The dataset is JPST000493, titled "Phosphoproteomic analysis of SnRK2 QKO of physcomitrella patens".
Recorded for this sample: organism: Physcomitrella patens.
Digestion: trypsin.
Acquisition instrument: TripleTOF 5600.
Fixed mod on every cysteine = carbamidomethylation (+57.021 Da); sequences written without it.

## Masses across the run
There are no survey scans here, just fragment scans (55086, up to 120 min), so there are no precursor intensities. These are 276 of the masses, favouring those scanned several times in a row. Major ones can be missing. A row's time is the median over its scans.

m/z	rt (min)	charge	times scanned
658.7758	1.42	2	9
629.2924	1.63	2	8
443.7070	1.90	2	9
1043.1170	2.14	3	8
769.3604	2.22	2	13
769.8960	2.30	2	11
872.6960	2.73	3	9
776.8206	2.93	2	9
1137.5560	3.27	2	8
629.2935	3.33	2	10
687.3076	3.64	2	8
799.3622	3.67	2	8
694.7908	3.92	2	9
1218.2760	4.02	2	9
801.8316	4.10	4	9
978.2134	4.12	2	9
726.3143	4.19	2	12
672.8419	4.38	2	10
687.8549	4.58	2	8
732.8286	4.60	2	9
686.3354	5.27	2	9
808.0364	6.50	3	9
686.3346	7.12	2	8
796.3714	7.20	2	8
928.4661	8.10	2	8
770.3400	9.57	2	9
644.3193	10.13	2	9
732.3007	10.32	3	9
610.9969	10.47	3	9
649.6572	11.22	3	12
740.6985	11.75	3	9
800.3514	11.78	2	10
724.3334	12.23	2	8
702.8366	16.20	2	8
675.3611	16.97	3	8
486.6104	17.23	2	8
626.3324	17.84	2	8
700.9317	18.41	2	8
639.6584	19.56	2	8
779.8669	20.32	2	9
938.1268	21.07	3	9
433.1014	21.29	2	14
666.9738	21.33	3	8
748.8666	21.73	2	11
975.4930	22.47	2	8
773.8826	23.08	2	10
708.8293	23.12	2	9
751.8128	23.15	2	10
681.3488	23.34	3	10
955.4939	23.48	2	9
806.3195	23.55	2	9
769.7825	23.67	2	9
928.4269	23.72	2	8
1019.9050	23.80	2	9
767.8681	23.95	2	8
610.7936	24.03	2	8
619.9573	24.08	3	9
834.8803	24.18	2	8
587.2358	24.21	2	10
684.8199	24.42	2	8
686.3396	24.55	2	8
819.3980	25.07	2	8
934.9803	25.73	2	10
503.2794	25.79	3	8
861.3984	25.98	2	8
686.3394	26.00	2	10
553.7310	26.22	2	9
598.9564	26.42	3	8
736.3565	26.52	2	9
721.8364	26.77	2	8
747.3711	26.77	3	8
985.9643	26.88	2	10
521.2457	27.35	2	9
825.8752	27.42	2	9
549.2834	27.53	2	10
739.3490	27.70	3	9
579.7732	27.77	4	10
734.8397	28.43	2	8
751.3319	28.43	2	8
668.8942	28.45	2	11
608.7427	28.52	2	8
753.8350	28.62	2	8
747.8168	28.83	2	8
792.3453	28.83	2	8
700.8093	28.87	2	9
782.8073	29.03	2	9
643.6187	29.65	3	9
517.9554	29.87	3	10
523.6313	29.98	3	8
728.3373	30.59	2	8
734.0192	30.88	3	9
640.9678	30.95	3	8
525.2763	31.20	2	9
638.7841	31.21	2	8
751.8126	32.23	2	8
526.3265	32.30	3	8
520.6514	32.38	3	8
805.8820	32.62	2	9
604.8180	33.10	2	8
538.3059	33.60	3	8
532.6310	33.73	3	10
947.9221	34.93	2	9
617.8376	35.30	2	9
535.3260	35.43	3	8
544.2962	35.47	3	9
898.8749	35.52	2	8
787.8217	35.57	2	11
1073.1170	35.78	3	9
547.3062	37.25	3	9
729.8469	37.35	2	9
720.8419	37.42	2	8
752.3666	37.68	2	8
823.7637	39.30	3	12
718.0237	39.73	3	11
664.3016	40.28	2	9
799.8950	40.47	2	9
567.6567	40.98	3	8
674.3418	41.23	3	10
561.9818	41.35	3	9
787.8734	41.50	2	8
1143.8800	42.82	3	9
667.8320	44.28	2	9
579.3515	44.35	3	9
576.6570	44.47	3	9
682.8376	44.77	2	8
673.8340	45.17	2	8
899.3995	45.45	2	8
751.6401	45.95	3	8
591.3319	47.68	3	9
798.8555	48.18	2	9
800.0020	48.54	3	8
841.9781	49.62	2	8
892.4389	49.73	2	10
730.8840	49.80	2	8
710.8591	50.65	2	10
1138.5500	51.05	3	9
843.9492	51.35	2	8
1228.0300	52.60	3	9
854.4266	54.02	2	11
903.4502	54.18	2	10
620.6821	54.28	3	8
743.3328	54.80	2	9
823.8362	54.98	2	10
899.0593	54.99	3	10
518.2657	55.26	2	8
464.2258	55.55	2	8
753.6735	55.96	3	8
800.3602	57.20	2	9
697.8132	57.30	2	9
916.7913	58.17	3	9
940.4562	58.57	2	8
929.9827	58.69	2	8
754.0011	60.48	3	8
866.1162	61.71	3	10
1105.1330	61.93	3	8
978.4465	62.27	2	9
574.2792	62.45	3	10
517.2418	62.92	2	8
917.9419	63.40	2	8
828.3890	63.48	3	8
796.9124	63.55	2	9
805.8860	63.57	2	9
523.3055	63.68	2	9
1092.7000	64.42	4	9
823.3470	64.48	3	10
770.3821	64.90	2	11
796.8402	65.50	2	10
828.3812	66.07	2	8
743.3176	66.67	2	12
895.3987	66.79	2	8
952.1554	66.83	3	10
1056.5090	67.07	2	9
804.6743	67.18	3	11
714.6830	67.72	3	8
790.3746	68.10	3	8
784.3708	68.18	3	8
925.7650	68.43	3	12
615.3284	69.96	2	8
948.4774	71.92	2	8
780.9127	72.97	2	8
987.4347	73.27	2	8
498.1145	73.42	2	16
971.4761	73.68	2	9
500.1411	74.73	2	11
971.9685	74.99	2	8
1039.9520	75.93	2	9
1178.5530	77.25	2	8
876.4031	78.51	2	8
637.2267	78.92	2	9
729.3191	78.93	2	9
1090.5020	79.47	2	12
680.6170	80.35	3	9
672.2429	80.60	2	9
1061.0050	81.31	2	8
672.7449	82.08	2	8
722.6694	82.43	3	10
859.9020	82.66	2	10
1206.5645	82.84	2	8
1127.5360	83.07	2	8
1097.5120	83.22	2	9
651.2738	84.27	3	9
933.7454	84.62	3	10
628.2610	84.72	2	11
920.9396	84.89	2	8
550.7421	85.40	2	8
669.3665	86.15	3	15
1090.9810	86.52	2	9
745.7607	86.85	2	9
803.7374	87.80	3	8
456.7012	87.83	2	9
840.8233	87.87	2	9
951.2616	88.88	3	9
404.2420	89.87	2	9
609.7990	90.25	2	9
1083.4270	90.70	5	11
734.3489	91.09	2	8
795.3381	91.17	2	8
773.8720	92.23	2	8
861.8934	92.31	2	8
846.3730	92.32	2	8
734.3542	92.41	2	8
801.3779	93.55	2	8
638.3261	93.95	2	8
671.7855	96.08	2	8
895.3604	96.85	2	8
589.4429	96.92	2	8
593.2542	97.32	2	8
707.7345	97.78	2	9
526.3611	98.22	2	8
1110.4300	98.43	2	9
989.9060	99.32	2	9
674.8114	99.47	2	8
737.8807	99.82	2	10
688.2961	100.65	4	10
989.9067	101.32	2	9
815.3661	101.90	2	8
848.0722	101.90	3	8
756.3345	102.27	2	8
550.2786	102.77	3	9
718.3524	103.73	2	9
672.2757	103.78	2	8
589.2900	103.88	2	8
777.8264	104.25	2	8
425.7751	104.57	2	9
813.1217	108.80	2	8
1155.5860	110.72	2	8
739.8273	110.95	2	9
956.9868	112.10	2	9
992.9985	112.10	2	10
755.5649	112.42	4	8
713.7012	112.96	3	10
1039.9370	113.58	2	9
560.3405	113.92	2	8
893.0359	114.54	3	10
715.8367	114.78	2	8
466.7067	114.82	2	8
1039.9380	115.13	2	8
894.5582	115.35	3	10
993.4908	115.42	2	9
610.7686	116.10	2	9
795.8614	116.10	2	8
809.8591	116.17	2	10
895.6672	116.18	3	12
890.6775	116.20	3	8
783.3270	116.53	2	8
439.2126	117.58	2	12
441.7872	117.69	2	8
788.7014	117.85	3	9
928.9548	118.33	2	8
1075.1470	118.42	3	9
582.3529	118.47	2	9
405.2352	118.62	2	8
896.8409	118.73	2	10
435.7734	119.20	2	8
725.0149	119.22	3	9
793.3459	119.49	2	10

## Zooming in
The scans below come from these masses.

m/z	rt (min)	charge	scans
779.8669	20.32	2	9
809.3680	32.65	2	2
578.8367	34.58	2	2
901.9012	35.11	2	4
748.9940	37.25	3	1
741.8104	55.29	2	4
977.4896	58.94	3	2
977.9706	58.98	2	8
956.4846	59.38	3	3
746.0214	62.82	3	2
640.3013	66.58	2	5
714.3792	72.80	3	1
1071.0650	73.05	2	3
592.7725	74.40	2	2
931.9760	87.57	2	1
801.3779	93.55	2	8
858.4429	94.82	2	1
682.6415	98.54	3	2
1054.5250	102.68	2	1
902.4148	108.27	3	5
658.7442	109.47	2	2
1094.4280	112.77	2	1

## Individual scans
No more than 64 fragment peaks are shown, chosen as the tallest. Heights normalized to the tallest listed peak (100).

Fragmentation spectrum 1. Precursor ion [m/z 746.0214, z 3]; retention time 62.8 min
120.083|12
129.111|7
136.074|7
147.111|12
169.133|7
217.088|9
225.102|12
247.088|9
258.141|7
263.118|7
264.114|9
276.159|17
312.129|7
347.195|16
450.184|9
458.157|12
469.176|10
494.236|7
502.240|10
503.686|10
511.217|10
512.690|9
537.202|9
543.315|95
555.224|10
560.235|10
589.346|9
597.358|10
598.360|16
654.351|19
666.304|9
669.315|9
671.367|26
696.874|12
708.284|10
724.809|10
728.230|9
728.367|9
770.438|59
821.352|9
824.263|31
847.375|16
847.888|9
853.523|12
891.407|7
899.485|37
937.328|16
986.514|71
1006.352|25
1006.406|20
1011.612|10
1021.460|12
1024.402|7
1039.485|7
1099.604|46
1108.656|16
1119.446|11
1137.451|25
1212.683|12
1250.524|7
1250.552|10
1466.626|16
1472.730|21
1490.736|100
Best candidate: SHSS(ph)SSGNISLLSEVQPVAEK - 35% / SHSSS(ph)SGNISLLSEVQPVAEK - 30% / SHSSSS(ph)GNISLLSEVQPVAEK - 25%
Ions assigned, taking the likeliest candidate: 147.111 [y1 +K], 276.159 [y2 +E], 347.195 [y3 +A], 543.315 [y5 +PV], 671.367 [y6 +Q], 770.438 [y7 +V], 899.485 [y8 +E], 986.514 [y9 +S], 1099.604 [y10 +L], 1212.683 [y11 +L], 225.102 [b2 +SH], 312.129 [b3 +S], 824.263 [b8], 937.328 [b9 +I], 469.176 [b9 2+], 512.690 [b10 2+ +S], 1137.451 [b11 +L], 1250.552 [b12 +L], 1466.626 [b14 +SE], 847.375 [b16 2+ +VQ], 258.141 [y2-H2O], 654.351 [y6-NH3], 555.224 [b6-H3PO4], 1006.352 [b10-H2O], 503.686 [b10-H2O 2+], 1039.485 [b11-H3PO4], 1119.446 [b11-H2O], 560.235 [b11-H2O 2+], 724.809 [b14-H2O 2+]

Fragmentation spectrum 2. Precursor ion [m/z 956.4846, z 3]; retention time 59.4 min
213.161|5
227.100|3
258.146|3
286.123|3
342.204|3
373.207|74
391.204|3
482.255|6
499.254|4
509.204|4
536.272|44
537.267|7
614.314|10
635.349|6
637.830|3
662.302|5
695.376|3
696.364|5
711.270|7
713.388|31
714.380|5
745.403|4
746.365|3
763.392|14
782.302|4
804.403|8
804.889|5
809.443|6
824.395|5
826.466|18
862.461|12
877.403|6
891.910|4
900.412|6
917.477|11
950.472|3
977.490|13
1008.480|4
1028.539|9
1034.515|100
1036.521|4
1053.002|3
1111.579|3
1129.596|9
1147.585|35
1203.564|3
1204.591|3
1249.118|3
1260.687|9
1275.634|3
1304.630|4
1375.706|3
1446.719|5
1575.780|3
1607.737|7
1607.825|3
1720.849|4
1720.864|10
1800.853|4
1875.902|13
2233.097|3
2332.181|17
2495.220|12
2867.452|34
Best candidate: VIESANVIMATYEDALLGDVQVYPEK - 99%
Ions assigned: 373.207 [y3 +PEK], 536.272 [y4 +Y], 635.349 [y5 +V], 763.392 [y6 +Q], 862.461 [y7 +V], 977.490 [y8 +D], 1034.515 [y9 +G], 1147.585 [y10 +L], 1260.687 [y11 +L], 1446.719 [y13 +DA], 1575.780 [y14 +E], 213.161 [b2 +VI], 342.204 [b3 +E], 614.314 [b6 +SAN], 713.388 [b7 +V], 826.466 [b8 +I], 1028.539 [b10 +MA], 1129.596 [b11 +T], 1607.737 [b15], 1720.849 [b16 +L], 2233.097 [b21], 2332.181 [b22 +V], 2495.220 [b23 +Y], 258.146 [y2-H2O], 745.403 [y6-H2O], 746.365 [y6-NH3], 1375.706 [y25-H2O 2+], 482.255 [b5-H2O], 695.376 [b7-H2O], 696.364 [b7-NH3], 809.443 [b8-NH3], 1111.579 [b11-H2O], 1275.634 [b12-NH3], 950.472 [parent-H2O 3+], 2867.452 [parent], 227.100 [int. PE]

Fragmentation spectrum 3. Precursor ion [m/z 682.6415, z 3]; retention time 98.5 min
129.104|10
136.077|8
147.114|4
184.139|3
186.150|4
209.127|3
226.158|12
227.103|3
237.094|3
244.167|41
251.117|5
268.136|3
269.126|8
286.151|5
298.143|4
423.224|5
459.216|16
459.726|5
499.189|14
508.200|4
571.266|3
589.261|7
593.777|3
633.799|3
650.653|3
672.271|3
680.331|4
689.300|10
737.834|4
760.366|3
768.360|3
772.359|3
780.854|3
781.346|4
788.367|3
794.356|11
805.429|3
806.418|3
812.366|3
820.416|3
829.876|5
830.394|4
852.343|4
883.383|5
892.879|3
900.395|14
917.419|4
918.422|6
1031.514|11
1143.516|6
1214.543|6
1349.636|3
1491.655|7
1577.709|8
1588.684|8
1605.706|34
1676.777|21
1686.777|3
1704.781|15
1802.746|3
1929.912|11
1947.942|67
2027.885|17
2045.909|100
Best candidate: ERYAS(ph)GRDPEAYNNVPK - 99%
Ions assigned: 147.114 [y1 +K], 244.167 [y2 +P], 805.429 [y7], 1031.514 [y9 +PE], 680.331 [y12 2+ +GRD], 286.151 [b2 +ER], 508.200 [b8 2+], 852.343 [b14 2+], 1802.746 [b15 +V], 268.136 [b2-H2O], 269.126 [b2-NH3], 589.261 [b5-H3PO4], 917.419 [b8-H3PO4], 459.216 [b8-H3PO4 2+], 499.189 [b8-H2O 2+], 1143.516 [b10-H3PO4], 1214.543 [b11-H3PO4], 689.300 [b12-H3PO4 2+], 1491.655 [b13-H3PO4], 1605.706 [b14-H3PO4], 1704.781 [b15-H3PO4], 892.879 [b15-H2O 2+], 2045.909 [parent], 136.077 [Y immonium]

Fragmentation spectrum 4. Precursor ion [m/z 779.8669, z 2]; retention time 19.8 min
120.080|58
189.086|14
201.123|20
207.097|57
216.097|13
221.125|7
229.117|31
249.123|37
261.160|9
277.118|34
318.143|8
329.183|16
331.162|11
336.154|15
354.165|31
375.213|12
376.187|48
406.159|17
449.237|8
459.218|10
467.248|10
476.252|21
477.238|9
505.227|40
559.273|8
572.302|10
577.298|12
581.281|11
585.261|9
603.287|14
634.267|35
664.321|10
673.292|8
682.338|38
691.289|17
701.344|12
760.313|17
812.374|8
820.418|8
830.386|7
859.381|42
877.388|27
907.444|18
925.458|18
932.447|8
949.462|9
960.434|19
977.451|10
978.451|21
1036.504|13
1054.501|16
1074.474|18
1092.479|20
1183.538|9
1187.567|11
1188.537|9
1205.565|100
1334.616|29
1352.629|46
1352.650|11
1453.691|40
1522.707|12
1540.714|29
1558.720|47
Best candidate: FVEGDTITGGDLYAT - 80% / none of these - 20%
Ions assigned: 354.165 [y3 +YAT], 467.248 [y4 +L], 1183.538 [y12], 376.187 [b3 +FVE], 977.451 [b10], 1092.479 [b11 +D], 1205.565 [b12 +L], 336.154 [y3-H2O], 449.237 [y4-H2O], 1074.474 [b11-H2O], 1187.567 [b12-H2O], 949.462 [a10], 1558.720 [parent], 216.097 [int. TGG], 329.183 [int. ITGG], 120.080 [F immonium]

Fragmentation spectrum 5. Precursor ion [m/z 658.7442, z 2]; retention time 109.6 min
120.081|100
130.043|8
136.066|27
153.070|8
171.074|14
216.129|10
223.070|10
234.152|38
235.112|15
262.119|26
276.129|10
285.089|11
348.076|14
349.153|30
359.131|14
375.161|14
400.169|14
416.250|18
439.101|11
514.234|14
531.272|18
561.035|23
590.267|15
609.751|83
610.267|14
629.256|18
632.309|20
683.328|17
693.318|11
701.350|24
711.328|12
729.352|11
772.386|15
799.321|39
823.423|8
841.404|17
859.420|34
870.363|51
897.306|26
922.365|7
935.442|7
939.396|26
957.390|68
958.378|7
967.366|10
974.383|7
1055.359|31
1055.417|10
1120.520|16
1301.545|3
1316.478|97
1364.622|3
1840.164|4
Best candidate: GGFSAS(ph)TDSLS(ph)K - 80% / GGFSAST(ph)DSLS(ph)K - 5% / none of these - 15%
Ions assigned, taking the likeliest candidate: 514.234 [y4], 629.256 [y5 +D], 897.306 [y7 +S(ph)T], 1055.359 [y9 +SA], 262.119 [b3 +GGF], 349.153 [b4 +S], 416.250 [y4-H3PO4], 531.272 [y5-H3PO4], 799.321 [y7-H3PO4], 400.169 [y7-H3PO4 2+], 870.363 [y8-H3PO4], 957.390 [y9-H3PO4], 590.267 [b7-H3PO4], 609.751 [parent-H3PO4 2+], 1316.478 [parent], 120.081 [F immonium]

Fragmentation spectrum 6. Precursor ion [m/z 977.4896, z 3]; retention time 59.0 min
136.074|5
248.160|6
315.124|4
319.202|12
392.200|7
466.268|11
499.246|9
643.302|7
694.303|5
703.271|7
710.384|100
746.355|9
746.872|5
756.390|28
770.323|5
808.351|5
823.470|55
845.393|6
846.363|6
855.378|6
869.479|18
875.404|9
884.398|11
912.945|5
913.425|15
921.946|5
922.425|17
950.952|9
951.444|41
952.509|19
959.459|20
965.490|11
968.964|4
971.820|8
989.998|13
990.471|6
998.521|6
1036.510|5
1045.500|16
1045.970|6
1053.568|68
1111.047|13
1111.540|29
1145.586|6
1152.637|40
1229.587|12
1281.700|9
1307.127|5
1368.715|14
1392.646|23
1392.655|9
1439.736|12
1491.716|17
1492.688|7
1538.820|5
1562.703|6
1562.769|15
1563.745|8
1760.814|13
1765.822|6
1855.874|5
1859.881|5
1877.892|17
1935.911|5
Best candidate: ALQGESGIIECAYVASEVTELPFFATK - 99%
Ions assigned: 248.160 [y2 +TK], 319.202 [y3 +A], 466.268 [y4 +F], 710.384 [y6 +PF], 823.470 [y7 +L], 952.509 [y8 +E], 1053.568 [y9 +T], 1152.637 [y10 +V], 1368.715 [y12 +SE], 1439.736 [y13 +A], 1538.820 [y14 +V], 499.246 [b5], 643.302 [b7 +SG], 756.390 [b8 +I], 869.479 [b9 +I], 998.521 [b10 +E], 1229.587 [b12 +CA], 1392.646 [b13 +Y], 1491.716 [b14 +V], 1562.769 [b15 +A], 1877.892 [b18 +SEV], 1760.814 [b17-H2O], 1859.881 [b18-H2O], 971.820 [parent-NH3 3+], 392.200 [int. PFF], 136.074 [Y immonium]

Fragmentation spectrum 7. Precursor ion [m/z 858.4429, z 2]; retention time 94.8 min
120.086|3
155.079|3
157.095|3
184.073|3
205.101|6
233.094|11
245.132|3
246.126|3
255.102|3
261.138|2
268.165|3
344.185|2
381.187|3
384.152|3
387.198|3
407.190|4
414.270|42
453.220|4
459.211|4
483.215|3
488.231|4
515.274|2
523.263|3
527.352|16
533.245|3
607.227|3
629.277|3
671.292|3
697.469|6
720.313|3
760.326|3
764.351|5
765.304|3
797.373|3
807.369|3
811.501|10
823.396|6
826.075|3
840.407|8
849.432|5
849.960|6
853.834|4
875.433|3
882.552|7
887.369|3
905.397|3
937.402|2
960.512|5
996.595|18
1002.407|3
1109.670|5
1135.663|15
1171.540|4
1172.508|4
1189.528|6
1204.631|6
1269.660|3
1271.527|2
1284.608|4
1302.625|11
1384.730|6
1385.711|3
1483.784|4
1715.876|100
Best candidate: TMVDCLNANGILPGIK - 50% / TMVDCLNANGIIPGIK - 50%
Ions assigned, taking the likeliest candidate: 414.270 [y4], 527.352 [y5 +L], 697.469 [y7 +GI], 811.501 [y8 +N], 882.552 [y9 +A], 996.595 [y10 +N], 1109.670 [y11 +L], 1384.730 [y13 +DC], 1483.784 [y14 +V], 233.094 [b2 +TM], 607.227 [b5 +VDC], 720.313 [b6 +L], 905.397 [b8 +NA], 1189.528 [b11 +NGI], 1302.625 [b12 +L], 887.369 [b8-H2O], 1002.407 [b9-NH3], 1171.540 [b11-H2O], 1172.508 [b11-NH3], 1284.608 [b12-H2O], 205.101 [a2], 849.432 [parent-H2O 2+], 268.165 [int. LPG]

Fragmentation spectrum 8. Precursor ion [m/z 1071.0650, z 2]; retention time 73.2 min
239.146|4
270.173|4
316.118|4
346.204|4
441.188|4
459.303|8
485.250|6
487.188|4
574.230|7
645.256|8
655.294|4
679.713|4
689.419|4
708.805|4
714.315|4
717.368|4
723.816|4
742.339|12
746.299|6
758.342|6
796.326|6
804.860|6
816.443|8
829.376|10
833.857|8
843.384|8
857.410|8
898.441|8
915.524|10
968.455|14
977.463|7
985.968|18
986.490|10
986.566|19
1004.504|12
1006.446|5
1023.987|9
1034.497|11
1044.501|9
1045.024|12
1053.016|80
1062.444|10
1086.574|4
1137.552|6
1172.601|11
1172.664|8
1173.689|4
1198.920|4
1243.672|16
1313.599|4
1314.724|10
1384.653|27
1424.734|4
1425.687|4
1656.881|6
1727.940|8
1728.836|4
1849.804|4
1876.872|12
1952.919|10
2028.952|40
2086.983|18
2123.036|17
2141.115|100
Best candidate: NIWANDLAASVAVVEELQAK - 99%
Ions assigned: 346.204 [y3 +QAK], 717.368 [y6 +EEL], 816.443 [y7 +V], 915.524 [y8 +V], 986.566 [y9 +A], 1172.664 [y11 +SV], 1243.672 [y12 +A], 1314.724 [y13 +A], 1656.881 [y16 +NDL], 1727.940 [y17 +A], 485.250 [b4], 714.315 [b6 +ND], 898.441 [b8 +LA], 1424.734 [b14], 1137.552 [b11-H2O], 2141.115 [parent]

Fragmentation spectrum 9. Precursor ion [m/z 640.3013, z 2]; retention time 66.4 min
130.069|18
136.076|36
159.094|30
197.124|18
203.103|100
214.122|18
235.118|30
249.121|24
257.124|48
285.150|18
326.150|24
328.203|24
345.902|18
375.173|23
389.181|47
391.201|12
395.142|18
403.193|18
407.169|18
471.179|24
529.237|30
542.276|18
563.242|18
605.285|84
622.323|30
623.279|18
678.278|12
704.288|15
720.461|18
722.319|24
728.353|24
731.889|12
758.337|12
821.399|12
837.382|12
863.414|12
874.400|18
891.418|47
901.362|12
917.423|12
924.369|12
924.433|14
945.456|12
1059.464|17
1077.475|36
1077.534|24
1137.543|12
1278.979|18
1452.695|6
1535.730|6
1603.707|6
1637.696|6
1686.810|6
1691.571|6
Best candidate: no confident match

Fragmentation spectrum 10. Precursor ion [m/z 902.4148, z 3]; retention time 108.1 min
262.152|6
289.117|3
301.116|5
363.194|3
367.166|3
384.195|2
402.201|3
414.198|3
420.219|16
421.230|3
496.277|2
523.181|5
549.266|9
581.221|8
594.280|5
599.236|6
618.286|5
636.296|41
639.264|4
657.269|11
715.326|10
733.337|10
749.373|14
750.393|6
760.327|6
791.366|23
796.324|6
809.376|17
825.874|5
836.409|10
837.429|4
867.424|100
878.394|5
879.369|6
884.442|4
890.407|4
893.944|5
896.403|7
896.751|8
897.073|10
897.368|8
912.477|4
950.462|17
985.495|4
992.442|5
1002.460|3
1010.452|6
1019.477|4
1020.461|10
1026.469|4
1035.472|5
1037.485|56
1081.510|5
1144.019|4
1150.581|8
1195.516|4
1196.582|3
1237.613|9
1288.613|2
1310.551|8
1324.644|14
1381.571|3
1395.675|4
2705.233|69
Best candidate: KASNIS(ph)DTIANDASSLSNSISEGTSR - 55% / KAS(ph)NISDTIANDASSLSNSISEGTSR - 40%
Ions assigned, taking the likeliest candidate: 262.152 [y2 +SR], 363.194 [y3 +T], 420.219 [y4 +G], 549.266 [y5 +E], 636.296 [y6 +S], 749.373 [y7 +I], 836.409 [y8 +S], 950.462 [y9 +N], 1037.485 [y10 +S], 1150.581 [y11 +L], 1237.613 [y12 +S], 1324.644 [y13 +S], 1395.675 [y14 +A], 796.324 [b7], 897.368 [b8 +T], 1010.452 [b9 +I], 1081.510 [b10 +A], 1195.516 [b11 +N], 1310.551 [b12 +D], 878.394 [b17 2+], 1035.472 [b20 2+ +NSI], 618.286 [y6-H2O], 1019.477 [y10-H2O], 1020.461 [y10-NH3], 1144.019 [y22-H2O 2+], 879.369 [b8-H2O], 912.477 [b9-H3PO4], 992.442 [b9-H2O], 825.874 [b16-H2O 2+], 1026.469 [b20-H2O 2+], 896.403 [parent-H2O 3+], 896.751 [parent-NH3 3+], 2705.233 [parent], 301.116 [int. AND], 402.201 [int. SLSN], 414.198 [int. IAND]

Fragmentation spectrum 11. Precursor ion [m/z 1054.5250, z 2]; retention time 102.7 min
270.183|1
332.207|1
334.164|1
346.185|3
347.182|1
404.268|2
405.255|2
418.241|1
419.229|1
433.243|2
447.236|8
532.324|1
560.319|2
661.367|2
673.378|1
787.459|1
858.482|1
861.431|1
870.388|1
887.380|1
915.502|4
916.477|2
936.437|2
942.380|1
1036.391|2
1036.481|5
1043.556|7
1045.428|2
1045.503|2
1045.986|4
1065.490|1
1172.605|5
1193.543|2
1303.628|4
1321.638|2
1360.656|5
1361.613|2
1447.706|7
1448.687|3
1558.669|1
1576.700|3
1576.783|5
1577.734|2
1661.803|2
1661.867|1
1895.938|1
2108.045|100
Best candidate: VLGYVESGMEQGANLITGGGR - 99%
Ions assigned: 346.185 [y4], 447.236 [y5 +T], 560.319 [y6 +I], 858.482 [y9 +ANL], 915.502 [y10 +G], 1043.556 [y11 +Q], 1172.605 [y12 +E], 1303.628 [y13 +M], 1360.656 [y14 +G], 1447.706 [y15 +S], 270.183 [b3 +VLG], 433.243 [b4 +Y], 661.367 [b6 +VE], 936.437 [b9 +SGM], 1065.490 [b10 +E], 1193.543 [b11 +Q], 1661.803 [b16], 1045.503 [parent-H2O 2+], 2108.045 [parent]

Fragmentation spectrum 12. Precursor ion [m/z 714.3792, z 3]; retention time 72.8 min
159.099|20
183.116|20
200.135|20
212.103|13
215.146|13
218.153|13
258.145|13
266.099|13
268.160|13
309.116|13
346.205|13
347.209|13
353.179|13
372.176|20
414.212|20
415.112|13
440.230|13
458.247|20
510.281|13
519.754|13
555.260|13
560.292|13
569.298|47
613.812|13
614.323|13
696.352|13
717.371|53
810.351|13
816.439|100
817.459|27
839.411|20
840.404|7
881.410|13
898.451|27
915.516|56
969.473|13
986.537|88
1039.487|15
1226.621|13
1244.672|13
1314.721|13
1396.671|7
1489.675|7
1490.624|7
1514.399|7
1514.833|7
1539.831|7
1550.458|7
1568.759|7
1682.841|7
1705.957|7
Same neutral mass as scan 8, in a different charge state and at about the same time. Shared peaks include scan 8's b8, y3, y6, y7, y8 and y13.
Best candidate: NIWANDLAASVAVVEELQAK - 99%
Ions assigned: 218.153 [y2 +AK], 346.205 [y3 +Q], 717.371 [y6 +EEL], 816.439 [y7 +V], 915.516 [y8 +V], 986.537 [y9 +A], 1314.721 [y13], 414.212 [b3 +NIW], 898.451 [b8], 969.473 [b9 +A], 1226.621 [b12 +SVA], 1682.841 [b16], 881.410 [b8-NH3], 1039.487 [b10-NH3], 258.145 [int. ASV], 372.176 [int. EEL]

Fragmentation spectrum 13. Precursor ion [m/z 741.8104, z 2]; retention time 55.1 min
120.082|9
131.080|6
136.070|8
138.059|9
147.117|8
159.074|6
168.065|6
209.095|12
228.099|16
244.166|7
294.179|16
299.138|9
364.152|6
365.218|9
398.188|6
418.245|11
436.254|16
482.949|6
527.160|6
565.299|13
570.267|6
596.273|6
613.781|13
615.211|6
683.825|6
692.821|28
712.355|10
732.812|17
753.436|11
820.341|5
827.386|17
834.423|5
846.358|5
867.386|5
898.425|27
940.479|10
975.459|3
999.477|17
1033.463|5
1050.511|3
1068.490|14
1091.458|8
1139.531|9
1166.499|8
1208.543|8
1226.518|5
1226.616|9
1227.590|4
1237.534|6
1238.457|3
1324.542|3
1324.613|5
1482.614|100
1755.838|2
Best candidate: SASAS(ph)TADFEAAFK - 90% / SAS(ph)ASTADFEAAFK - 10%
Ions assigned, taking the likeliest candidate: 294.179 [y2 +FK], 365.218 [y3 +A], 436.254 [y4 +A], 565.299 [y5 +E], 712.355 [y6 +F], 827.386 [y7 +D], 898.425 [y8 +A], 999.477 [y9 +T], 1166.499 [y10 +S(ph)], 1237.534 [y11 +A], 1324.542 [y12 +S], 159.074 [b2 +SA], 418.245 [y4-H2O], 1068.490 [y10-H3PO4], 1139.531 [y11-H3PO4], 570.267 [y11-H3PO4 2+], 613.781 [y12-H3PO4 2+], 228.099 [b3-H2O], 299.138 [b4-H2O], 820.341 [b9-H3PO4], 1091.458 [b12-H3PO4], 131.080 [a2], 692.821 [parent-H3PO4 2+], 732.812 [parent-H2O 2+], 1482.614 [parent], 120.082 [F immonium]

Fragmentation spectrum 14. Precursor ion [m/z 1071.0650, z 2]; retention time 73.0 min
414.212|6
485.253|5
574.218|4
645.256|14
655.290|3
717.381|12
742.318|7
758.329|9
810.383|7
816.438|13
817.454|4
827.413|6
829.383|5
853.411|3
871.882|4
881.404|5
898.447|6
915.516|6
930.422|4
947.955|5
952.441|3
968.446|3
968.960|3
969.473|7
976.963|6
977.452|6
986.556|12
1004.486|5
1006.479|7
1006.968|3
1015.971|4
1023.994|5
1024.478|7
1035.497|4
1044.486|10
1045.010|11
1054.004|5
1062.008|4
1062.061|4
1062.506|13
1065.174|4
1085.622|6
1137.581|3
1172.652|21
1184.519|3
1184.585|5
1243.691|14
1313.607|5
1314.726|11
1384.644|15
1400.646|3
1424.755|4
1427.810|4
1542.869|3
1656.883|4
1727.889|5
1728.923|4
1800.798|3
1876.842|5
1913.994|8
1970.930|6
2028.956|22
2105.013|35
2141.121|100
The same precursor as scan 8 and at about the same time. The peaks in common include that scan's y6, y7, y8, y9, y11, y12, y13 and y16.
Best candidate: NIWANDLAASVAVVEELQAK - 99%
Ions assigned: 717.381 [y6], 816.438 [y7 +V], 915.516 [y8 +V], 986.556 [y9 +A], 1085.622 [y10 +V], 1172.652 [y11 +S], 1243.691 [y12 +A], 1314.726 [y13 +A], 1427.810 [y14 +L], 1656.883 [y16 +ND], 1727.889 [y17 +A], 1913.994 [y18 +W], 414.212 [b3 +NIW], 485.253 [b4 +A], 827.413 [b7 +NDL], 898.447 [b8 +A], 969.473 [b9 +A], 1424.755 [b14], 810.383 [b7-NH3], 881.404 [b8-NH3], 952.441 [b9-NH3], 1137.581 [b11-H2O], 1062.061 [parent-H2O 2+], 2141.121 [parent]

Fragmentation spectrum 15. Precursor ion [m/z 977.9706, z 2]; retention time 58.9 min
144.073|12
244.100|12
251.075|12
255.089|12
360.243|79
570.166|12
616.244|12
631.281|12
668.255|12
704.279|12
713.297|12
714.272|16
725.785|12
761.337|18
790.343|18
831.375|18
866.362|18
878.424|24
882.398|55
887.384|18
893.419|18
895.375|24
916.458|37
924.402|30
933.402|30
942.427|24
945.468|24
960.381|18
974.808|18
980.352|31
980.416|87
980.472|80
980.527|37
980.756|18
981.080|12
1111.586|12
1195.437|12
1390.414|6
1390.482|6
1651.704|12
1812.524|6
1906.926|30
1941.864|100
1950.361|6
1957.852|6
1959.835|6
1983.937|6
Best candidate: unassigned

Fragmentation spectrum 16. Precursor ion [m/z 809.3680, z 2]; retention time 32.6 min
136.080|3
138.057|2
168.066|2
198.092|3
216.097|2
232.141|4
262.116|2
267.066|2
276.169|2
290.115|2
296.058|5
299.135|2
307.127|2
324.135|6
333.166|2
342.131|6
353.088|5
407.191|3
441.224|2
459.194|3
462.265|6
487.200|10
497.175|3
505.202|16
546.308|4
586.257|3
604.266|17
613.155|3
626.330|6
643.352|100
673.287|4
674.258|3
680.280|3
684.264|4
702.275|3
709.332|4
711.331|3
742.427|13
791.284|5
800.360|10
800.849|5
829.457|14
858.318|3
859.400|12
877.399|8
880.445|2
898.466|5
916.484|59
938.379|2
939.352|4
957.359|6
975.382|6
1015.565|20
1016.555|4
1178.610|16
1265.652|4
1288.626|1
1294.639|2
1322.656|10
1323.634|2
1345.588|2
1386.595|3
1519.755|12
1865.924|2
Best candidate: S(ph)GAGSYVSSVPSNLGR - 99%
Ions assigned: 232.141 [y2 +GR], 546.308 [y5 +SNL], 643.352 [y6 +P], 742.427 [y7 +V], 829.457 [y8 +S], 916.484 [y9 +S], 1015.565 [y10 +V], 1178.610 [y11 +Y], 1265.652 [y12 +S], 1322.656 [y13 +G], 296.058 [b3 +S(ph)GA], 353.088 [b4 +G], 975.382 [b10], 1386.595 [b14], 626.330 [y6-NH3], 898.466 [y9-H2O], 505.202 [b6-H3PO4], 604.266 [b7-H3PO4], 858.318 [b9-H2O], 877.399 [b10-H3PO4], 957.359 [b10-H2O], 1288.626 [b14-H3PO4], 800.360 [parent-H2O 2+], 800.849 [parent-NH3 2+], 216.097 [int. AGS], 299.135 [int. PSN], 407.191 [int. GSYV]

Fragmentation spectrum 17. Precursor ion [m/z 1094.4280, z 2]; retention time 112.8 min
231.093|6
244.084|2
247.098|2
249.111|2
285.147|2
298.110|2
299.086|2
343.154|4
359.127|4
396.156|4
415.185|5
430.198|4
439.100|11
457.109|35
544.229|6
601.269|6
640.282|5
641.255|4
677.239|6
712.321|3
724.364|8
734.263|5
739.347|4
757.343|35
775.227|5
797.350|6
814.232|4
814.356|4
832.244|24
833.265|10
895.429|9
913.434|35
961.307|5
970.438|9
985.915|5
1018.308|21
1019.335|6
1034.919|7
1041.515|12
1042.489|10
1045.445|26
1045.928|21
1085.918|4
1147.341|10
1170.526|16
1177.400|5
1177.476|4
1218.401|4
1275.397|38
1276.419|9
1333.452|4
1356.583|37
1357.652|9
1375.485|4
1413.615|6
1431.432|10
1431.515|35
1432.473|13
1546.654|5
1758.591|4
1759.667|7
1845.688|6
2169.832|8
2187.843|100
Best candidate: QDVSGGGGVGVGAEGEGPS(ph)DM(ox)ET - 80% / QDVSGGGGVGVGAEGEGPSDM(ox)ET(ph) - 20%
Ions assigned, taking the likeliest candidate: 249.111 [y2 +ET], 775.227 [y6], 832.244 [y7 +G], 1018.308 [y9 +GE], 1147.341 [y10 +E], 1218.401 [y11 +A], 1275.397 [y12 +G], 1431.515 [y14 +GV], 1845.688 [y20], 430.198 [b4], 544.229 [b6 +GG], 601.269 [b7 +G], 757.343 [b9 +GV], 814.356 [b10 +G], 913.434 [b11 +V], 1041.515 [b13 +GA], 1170.526 [b14 +E], 1356.583 [b16 +GE], 1413.615 [b17 +G], 231.093 [y2-H2O], 677.239 [y6-H3PO4], 734.263 [y7-H3PO4], 814.232 [y7-H2O], 1546.654 [y17-H3PO4], 641.255 [b8-NH3], 739.347 [b9-H2O], 797.350 [b10-NH3], 895.429 [b11-H2O], 1045.445 [parent-H3PO4 2+], 1085.918 [parent-NH3 2+], 2187.843 [parent]

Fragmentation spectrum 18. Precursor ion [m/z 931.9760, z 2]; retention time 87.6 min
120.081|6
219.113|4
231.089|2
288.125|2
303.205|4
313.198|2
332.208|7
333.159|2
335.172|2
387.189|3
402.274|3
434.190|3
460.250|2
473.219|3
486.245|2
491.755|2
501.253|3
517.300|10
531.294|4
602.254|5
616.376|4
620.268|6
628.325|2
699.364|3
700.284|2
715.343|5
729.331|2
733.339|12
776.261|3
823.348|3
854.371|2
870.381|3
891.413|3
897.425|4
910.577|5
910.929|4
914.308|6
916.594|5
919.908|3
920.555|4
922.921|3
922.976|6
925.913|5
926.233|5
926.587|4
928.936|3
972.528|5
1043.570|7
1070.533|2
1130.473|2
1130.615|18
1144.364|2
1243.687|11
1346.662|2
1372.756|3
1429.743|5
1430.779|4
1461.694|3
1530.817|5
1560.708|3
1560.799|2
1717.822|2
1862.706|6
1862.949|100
Best candidate: GGAFTGEISADQLVDVGVK - 99%
Ions assigned: 303.205 [y3 +GVK], 402.274 [y4 +V], 517.300 [y5 +D], 616.376 [y6 +V], 972.528 [y9 +DQL], 1043.570 [y10 +A], 1130.615 [y11 +S], 1243.687 [y12 +I], 1372.756 [y13 +E], 1429.743 [y14 +G], 1530.817 [y15 +T], 333.159 [b4], 620.268 [b7 +TGE], 733.339 [b8 +I], 891.413 [b10 +SA], 1346.662 [b14], 1461.694 [b15 +D], 473.219 [b6-H2O], 602.254 [b7-H2O], 715.343 [b8-H2O], 922.976 [parent-H2O 2+], 1862.949 [parent], 387.189 [int. GEIS], 120.081 [F immonium]

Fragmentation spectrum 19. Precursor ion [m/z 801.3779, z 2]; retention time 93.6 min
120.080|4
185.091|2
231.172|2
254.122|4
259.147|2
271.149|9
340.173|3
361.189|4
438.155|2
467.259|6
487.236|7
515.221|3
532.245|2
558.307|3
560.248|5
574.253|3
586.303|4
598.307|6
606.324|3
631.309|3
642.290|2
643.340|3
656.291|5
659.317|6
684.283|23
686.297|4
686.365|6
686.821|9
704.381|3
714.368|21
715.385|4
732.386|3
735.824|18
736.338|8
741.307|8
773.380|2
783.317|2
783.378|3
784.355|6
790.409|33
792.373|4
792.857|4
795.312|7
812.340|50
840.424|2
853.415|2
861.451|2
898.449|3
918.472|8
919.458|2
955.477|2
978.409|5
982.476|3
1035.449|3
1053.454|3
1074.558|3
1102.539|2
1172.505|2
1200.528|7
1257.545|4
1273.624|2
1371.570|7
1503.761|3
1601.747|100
Best candidate: none found

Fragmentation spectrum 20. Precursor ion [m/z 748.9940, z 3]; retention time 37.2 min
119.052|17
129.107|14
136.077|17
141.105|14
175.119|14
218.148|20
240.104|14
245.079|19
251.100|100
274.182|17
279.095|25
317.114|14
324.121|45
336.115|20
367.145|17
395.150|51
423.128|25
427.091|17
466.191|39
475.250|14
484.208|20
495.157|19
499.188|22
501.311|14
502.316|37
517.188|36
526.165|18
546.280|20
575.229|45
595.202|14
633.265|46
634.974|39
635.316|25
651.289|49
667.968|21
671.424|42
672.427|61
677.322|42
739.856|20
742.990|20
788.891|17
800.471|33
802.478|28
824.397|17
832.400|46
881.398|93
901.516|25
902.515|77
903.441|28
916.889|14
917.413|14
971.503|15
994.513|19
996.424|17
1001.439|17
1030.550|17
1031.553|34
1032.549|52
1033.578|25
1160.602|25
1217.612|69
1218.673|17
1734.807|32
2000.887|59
Best candidate: EDPAASGS(ph)GNRELGFMAEQAK - 95%
Ions assigned: 218.148 [y2 +AK], 475.250 [y4 +EQ], 546.280 [y5 +A], 677.322 [y6 +M], 824.397 [y7 +F], 994.513 [y9 +LG], 881.398 [y16 2+], 916.889 [y17 2+ +A], 2000.887 [y19 +PA], 245.079 [b2 +ED], 484.208 [b5 +PAA], 788.891 [y15-H3PO4 2+], 832.400 [y16-H3PO4 2+], 1734.807 [y17-H3PO4], 903.441 [y18-H3PO4 2+], 324.121 [b3-H2O], 395.150 [b4-H2O], 466.191 [b5-H2O], 742.990 [parent-H2O 3+]

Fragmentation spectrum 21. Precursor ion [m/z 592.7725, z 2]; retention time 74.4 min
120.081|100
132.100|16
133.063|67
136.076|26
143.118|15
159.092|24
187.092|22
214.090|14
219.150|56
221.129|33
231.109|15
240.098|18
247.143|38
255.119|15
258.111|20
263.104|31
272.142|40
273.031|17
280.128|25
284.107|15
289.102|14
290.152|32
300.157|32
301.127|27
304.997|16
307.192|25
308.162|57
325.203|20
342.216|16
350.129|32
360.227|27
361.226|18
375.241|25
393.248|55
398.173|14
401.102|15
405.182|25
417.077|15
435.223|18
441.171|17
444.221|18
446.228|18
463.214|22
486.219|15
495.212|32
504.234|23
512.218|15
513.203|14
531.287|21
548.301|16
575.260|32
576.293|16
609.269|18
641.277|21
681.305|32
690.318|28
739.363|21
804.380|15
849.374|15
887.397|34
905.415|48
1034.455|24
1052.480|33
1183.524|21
Best candidate: FVEGAWNTFN - 98%
Ions assigned: 133.063 [y1 +N], 280.128 [y2 +F], 495.212 [y4 +NT], 681.305 [y5 +W], 247.143 [b2 +FV], 690.318 [b6], 804.380 [b7 +N], 905.415 [b8 +T], 1052.480 [b9 +F], 263.104 [y2-NH3], 887.397 [b8-H2O], 1034.455 [b9-H2O], 219.150 [a2], 120.081 [F immonium], 159.092 [W immonium]

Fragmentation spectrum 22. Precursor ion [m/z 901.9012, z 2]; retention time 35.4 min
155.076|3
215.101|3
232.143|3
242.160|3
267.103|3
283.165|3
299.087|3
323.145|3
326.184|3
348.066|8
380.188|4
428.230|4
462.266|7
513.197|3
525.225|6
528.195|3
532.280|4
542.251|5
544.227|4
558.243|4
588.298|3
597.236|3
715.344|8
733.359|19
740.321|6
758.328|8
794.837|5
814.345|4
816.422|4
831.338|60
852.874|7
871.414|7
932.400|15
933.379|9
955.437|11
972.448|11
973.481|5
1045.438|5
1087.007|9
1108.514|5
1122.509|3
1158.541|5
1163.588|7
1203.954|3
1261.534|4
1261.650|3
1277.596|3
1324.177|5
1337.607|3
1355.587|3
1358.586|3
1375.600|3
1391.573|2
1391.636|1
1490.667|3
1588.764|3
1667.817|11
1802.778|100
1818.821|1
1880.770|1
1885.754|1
Best candidate: DVVNNSELTPTSS(ph)FGR - 60% / DVVNNSELTPTS(ph)SFGR - 30% / DVVNNSELTPT(ph)SSFGR - 10%
Ions assigned, taking the likeliest candidate: 232.143 [y2 +GR], 831.338 [y7], 932.400 [y8 +T], 1261.534 [y11 +SEL], 1375.600 [y12 +N], 215.101 [b2 +DV], 542.251 [b5 +VNN], 758.328 [b7 +SE], 871.414 [b8 +L], 972.448 [b9 +T], 528.195 [y4-H2O], 733.359 [y7-H3PO4], 1163.588 [y11-H3PO4], 1277.596 [y12-H3PO4], 1358.586 [y12-NH3], 1391.636 [y13-H3PO4], 525.225 [b5-NH3], 740.321 [b7-H2O], 955.437 [b9-NH3]

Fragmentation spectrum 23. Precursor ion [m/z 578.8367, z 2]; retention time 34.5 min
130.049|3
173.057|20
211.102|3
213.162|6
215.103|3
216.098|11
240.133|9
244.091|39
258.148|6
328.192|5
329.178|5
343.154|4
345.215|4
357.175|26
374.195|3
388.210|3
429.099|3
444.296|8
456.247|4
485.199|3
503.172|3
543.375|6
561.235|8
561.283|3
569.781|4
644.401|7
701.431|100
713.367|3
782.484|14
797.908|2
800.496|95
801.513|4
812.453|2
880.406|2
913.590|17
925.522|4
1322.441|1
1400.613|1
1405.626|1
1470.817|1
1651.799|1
Best candidate: DGAIVGTVVIGR - 99%
Ions assigned: 444.296 [y4], 644.401 [y6 +TV], 701.431 [y7 +G], 800.496 [y8 +V], 913.590 [y9 +I], 173.057 [b2 +DG], 244.091 [b3 +A], 357.175 [b4 +I], 456.247 [b5 +V], 812.453 [b9], 925.522 [b10 +I], 328.192 [y3-NH3], 782.484 [y8-H2O], 216.098 [a3], 213.162 [int. IV]

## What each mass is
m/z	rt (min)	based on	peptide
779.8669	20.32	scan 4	FVEGDTITGGDLYAT (uncertain)
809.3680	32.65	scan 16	S(ph)GAGSYVSSVPSNLGR
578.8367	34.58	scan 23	DGAIVGTVVIGR
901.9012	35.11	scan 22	DVVNNSELTPTSS(ph)FGR (site uncertain)
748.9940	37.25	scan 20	EDPAASGS(ph)GNRELGFMAEQAK
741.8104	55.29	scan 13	SASAS(ph)TADFEAAFK (site uncertain)
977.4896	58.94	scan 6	ALQGESGIIECAYVASEVTELPFFATK
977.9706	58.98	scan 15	unknown
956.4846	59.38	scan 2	VIESANVIMATYEDALLGDVQVYPEK
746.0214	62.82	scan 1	SHSS(ph)SSGNISLLSEVQPVAEK (site uncertain)
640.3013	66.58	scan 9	unknown
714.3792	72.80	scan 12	NIWANDLAASVAVVEELQAK
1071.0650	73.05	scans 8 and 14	NIWANDLAASVAVVEELQAK
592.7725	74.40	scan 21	FVEGAWNTFN
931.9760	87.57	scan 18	GGAFTGEISADQLVDVGVK
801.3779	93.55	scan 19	unknown
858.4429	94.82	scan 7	TMVDCLNANGILPGIK (I or L uncertain)
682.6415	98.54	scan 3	ERYAS(ph)GRDPEAYNNVPK
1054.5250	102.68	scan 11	VLGYVESGMEQGANLITGGGR
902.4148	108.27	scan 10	KASNIS(ph)DTIANDASSLSNSISEGTSR (site uncertain)
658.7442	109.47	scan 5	GGFSAS(ph)TDSLS(ph)K (site uncertain)
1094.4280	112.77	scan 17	QDVSGGGGVGVGAEGEGPS(ph)DM(ox)ET (site uncertain)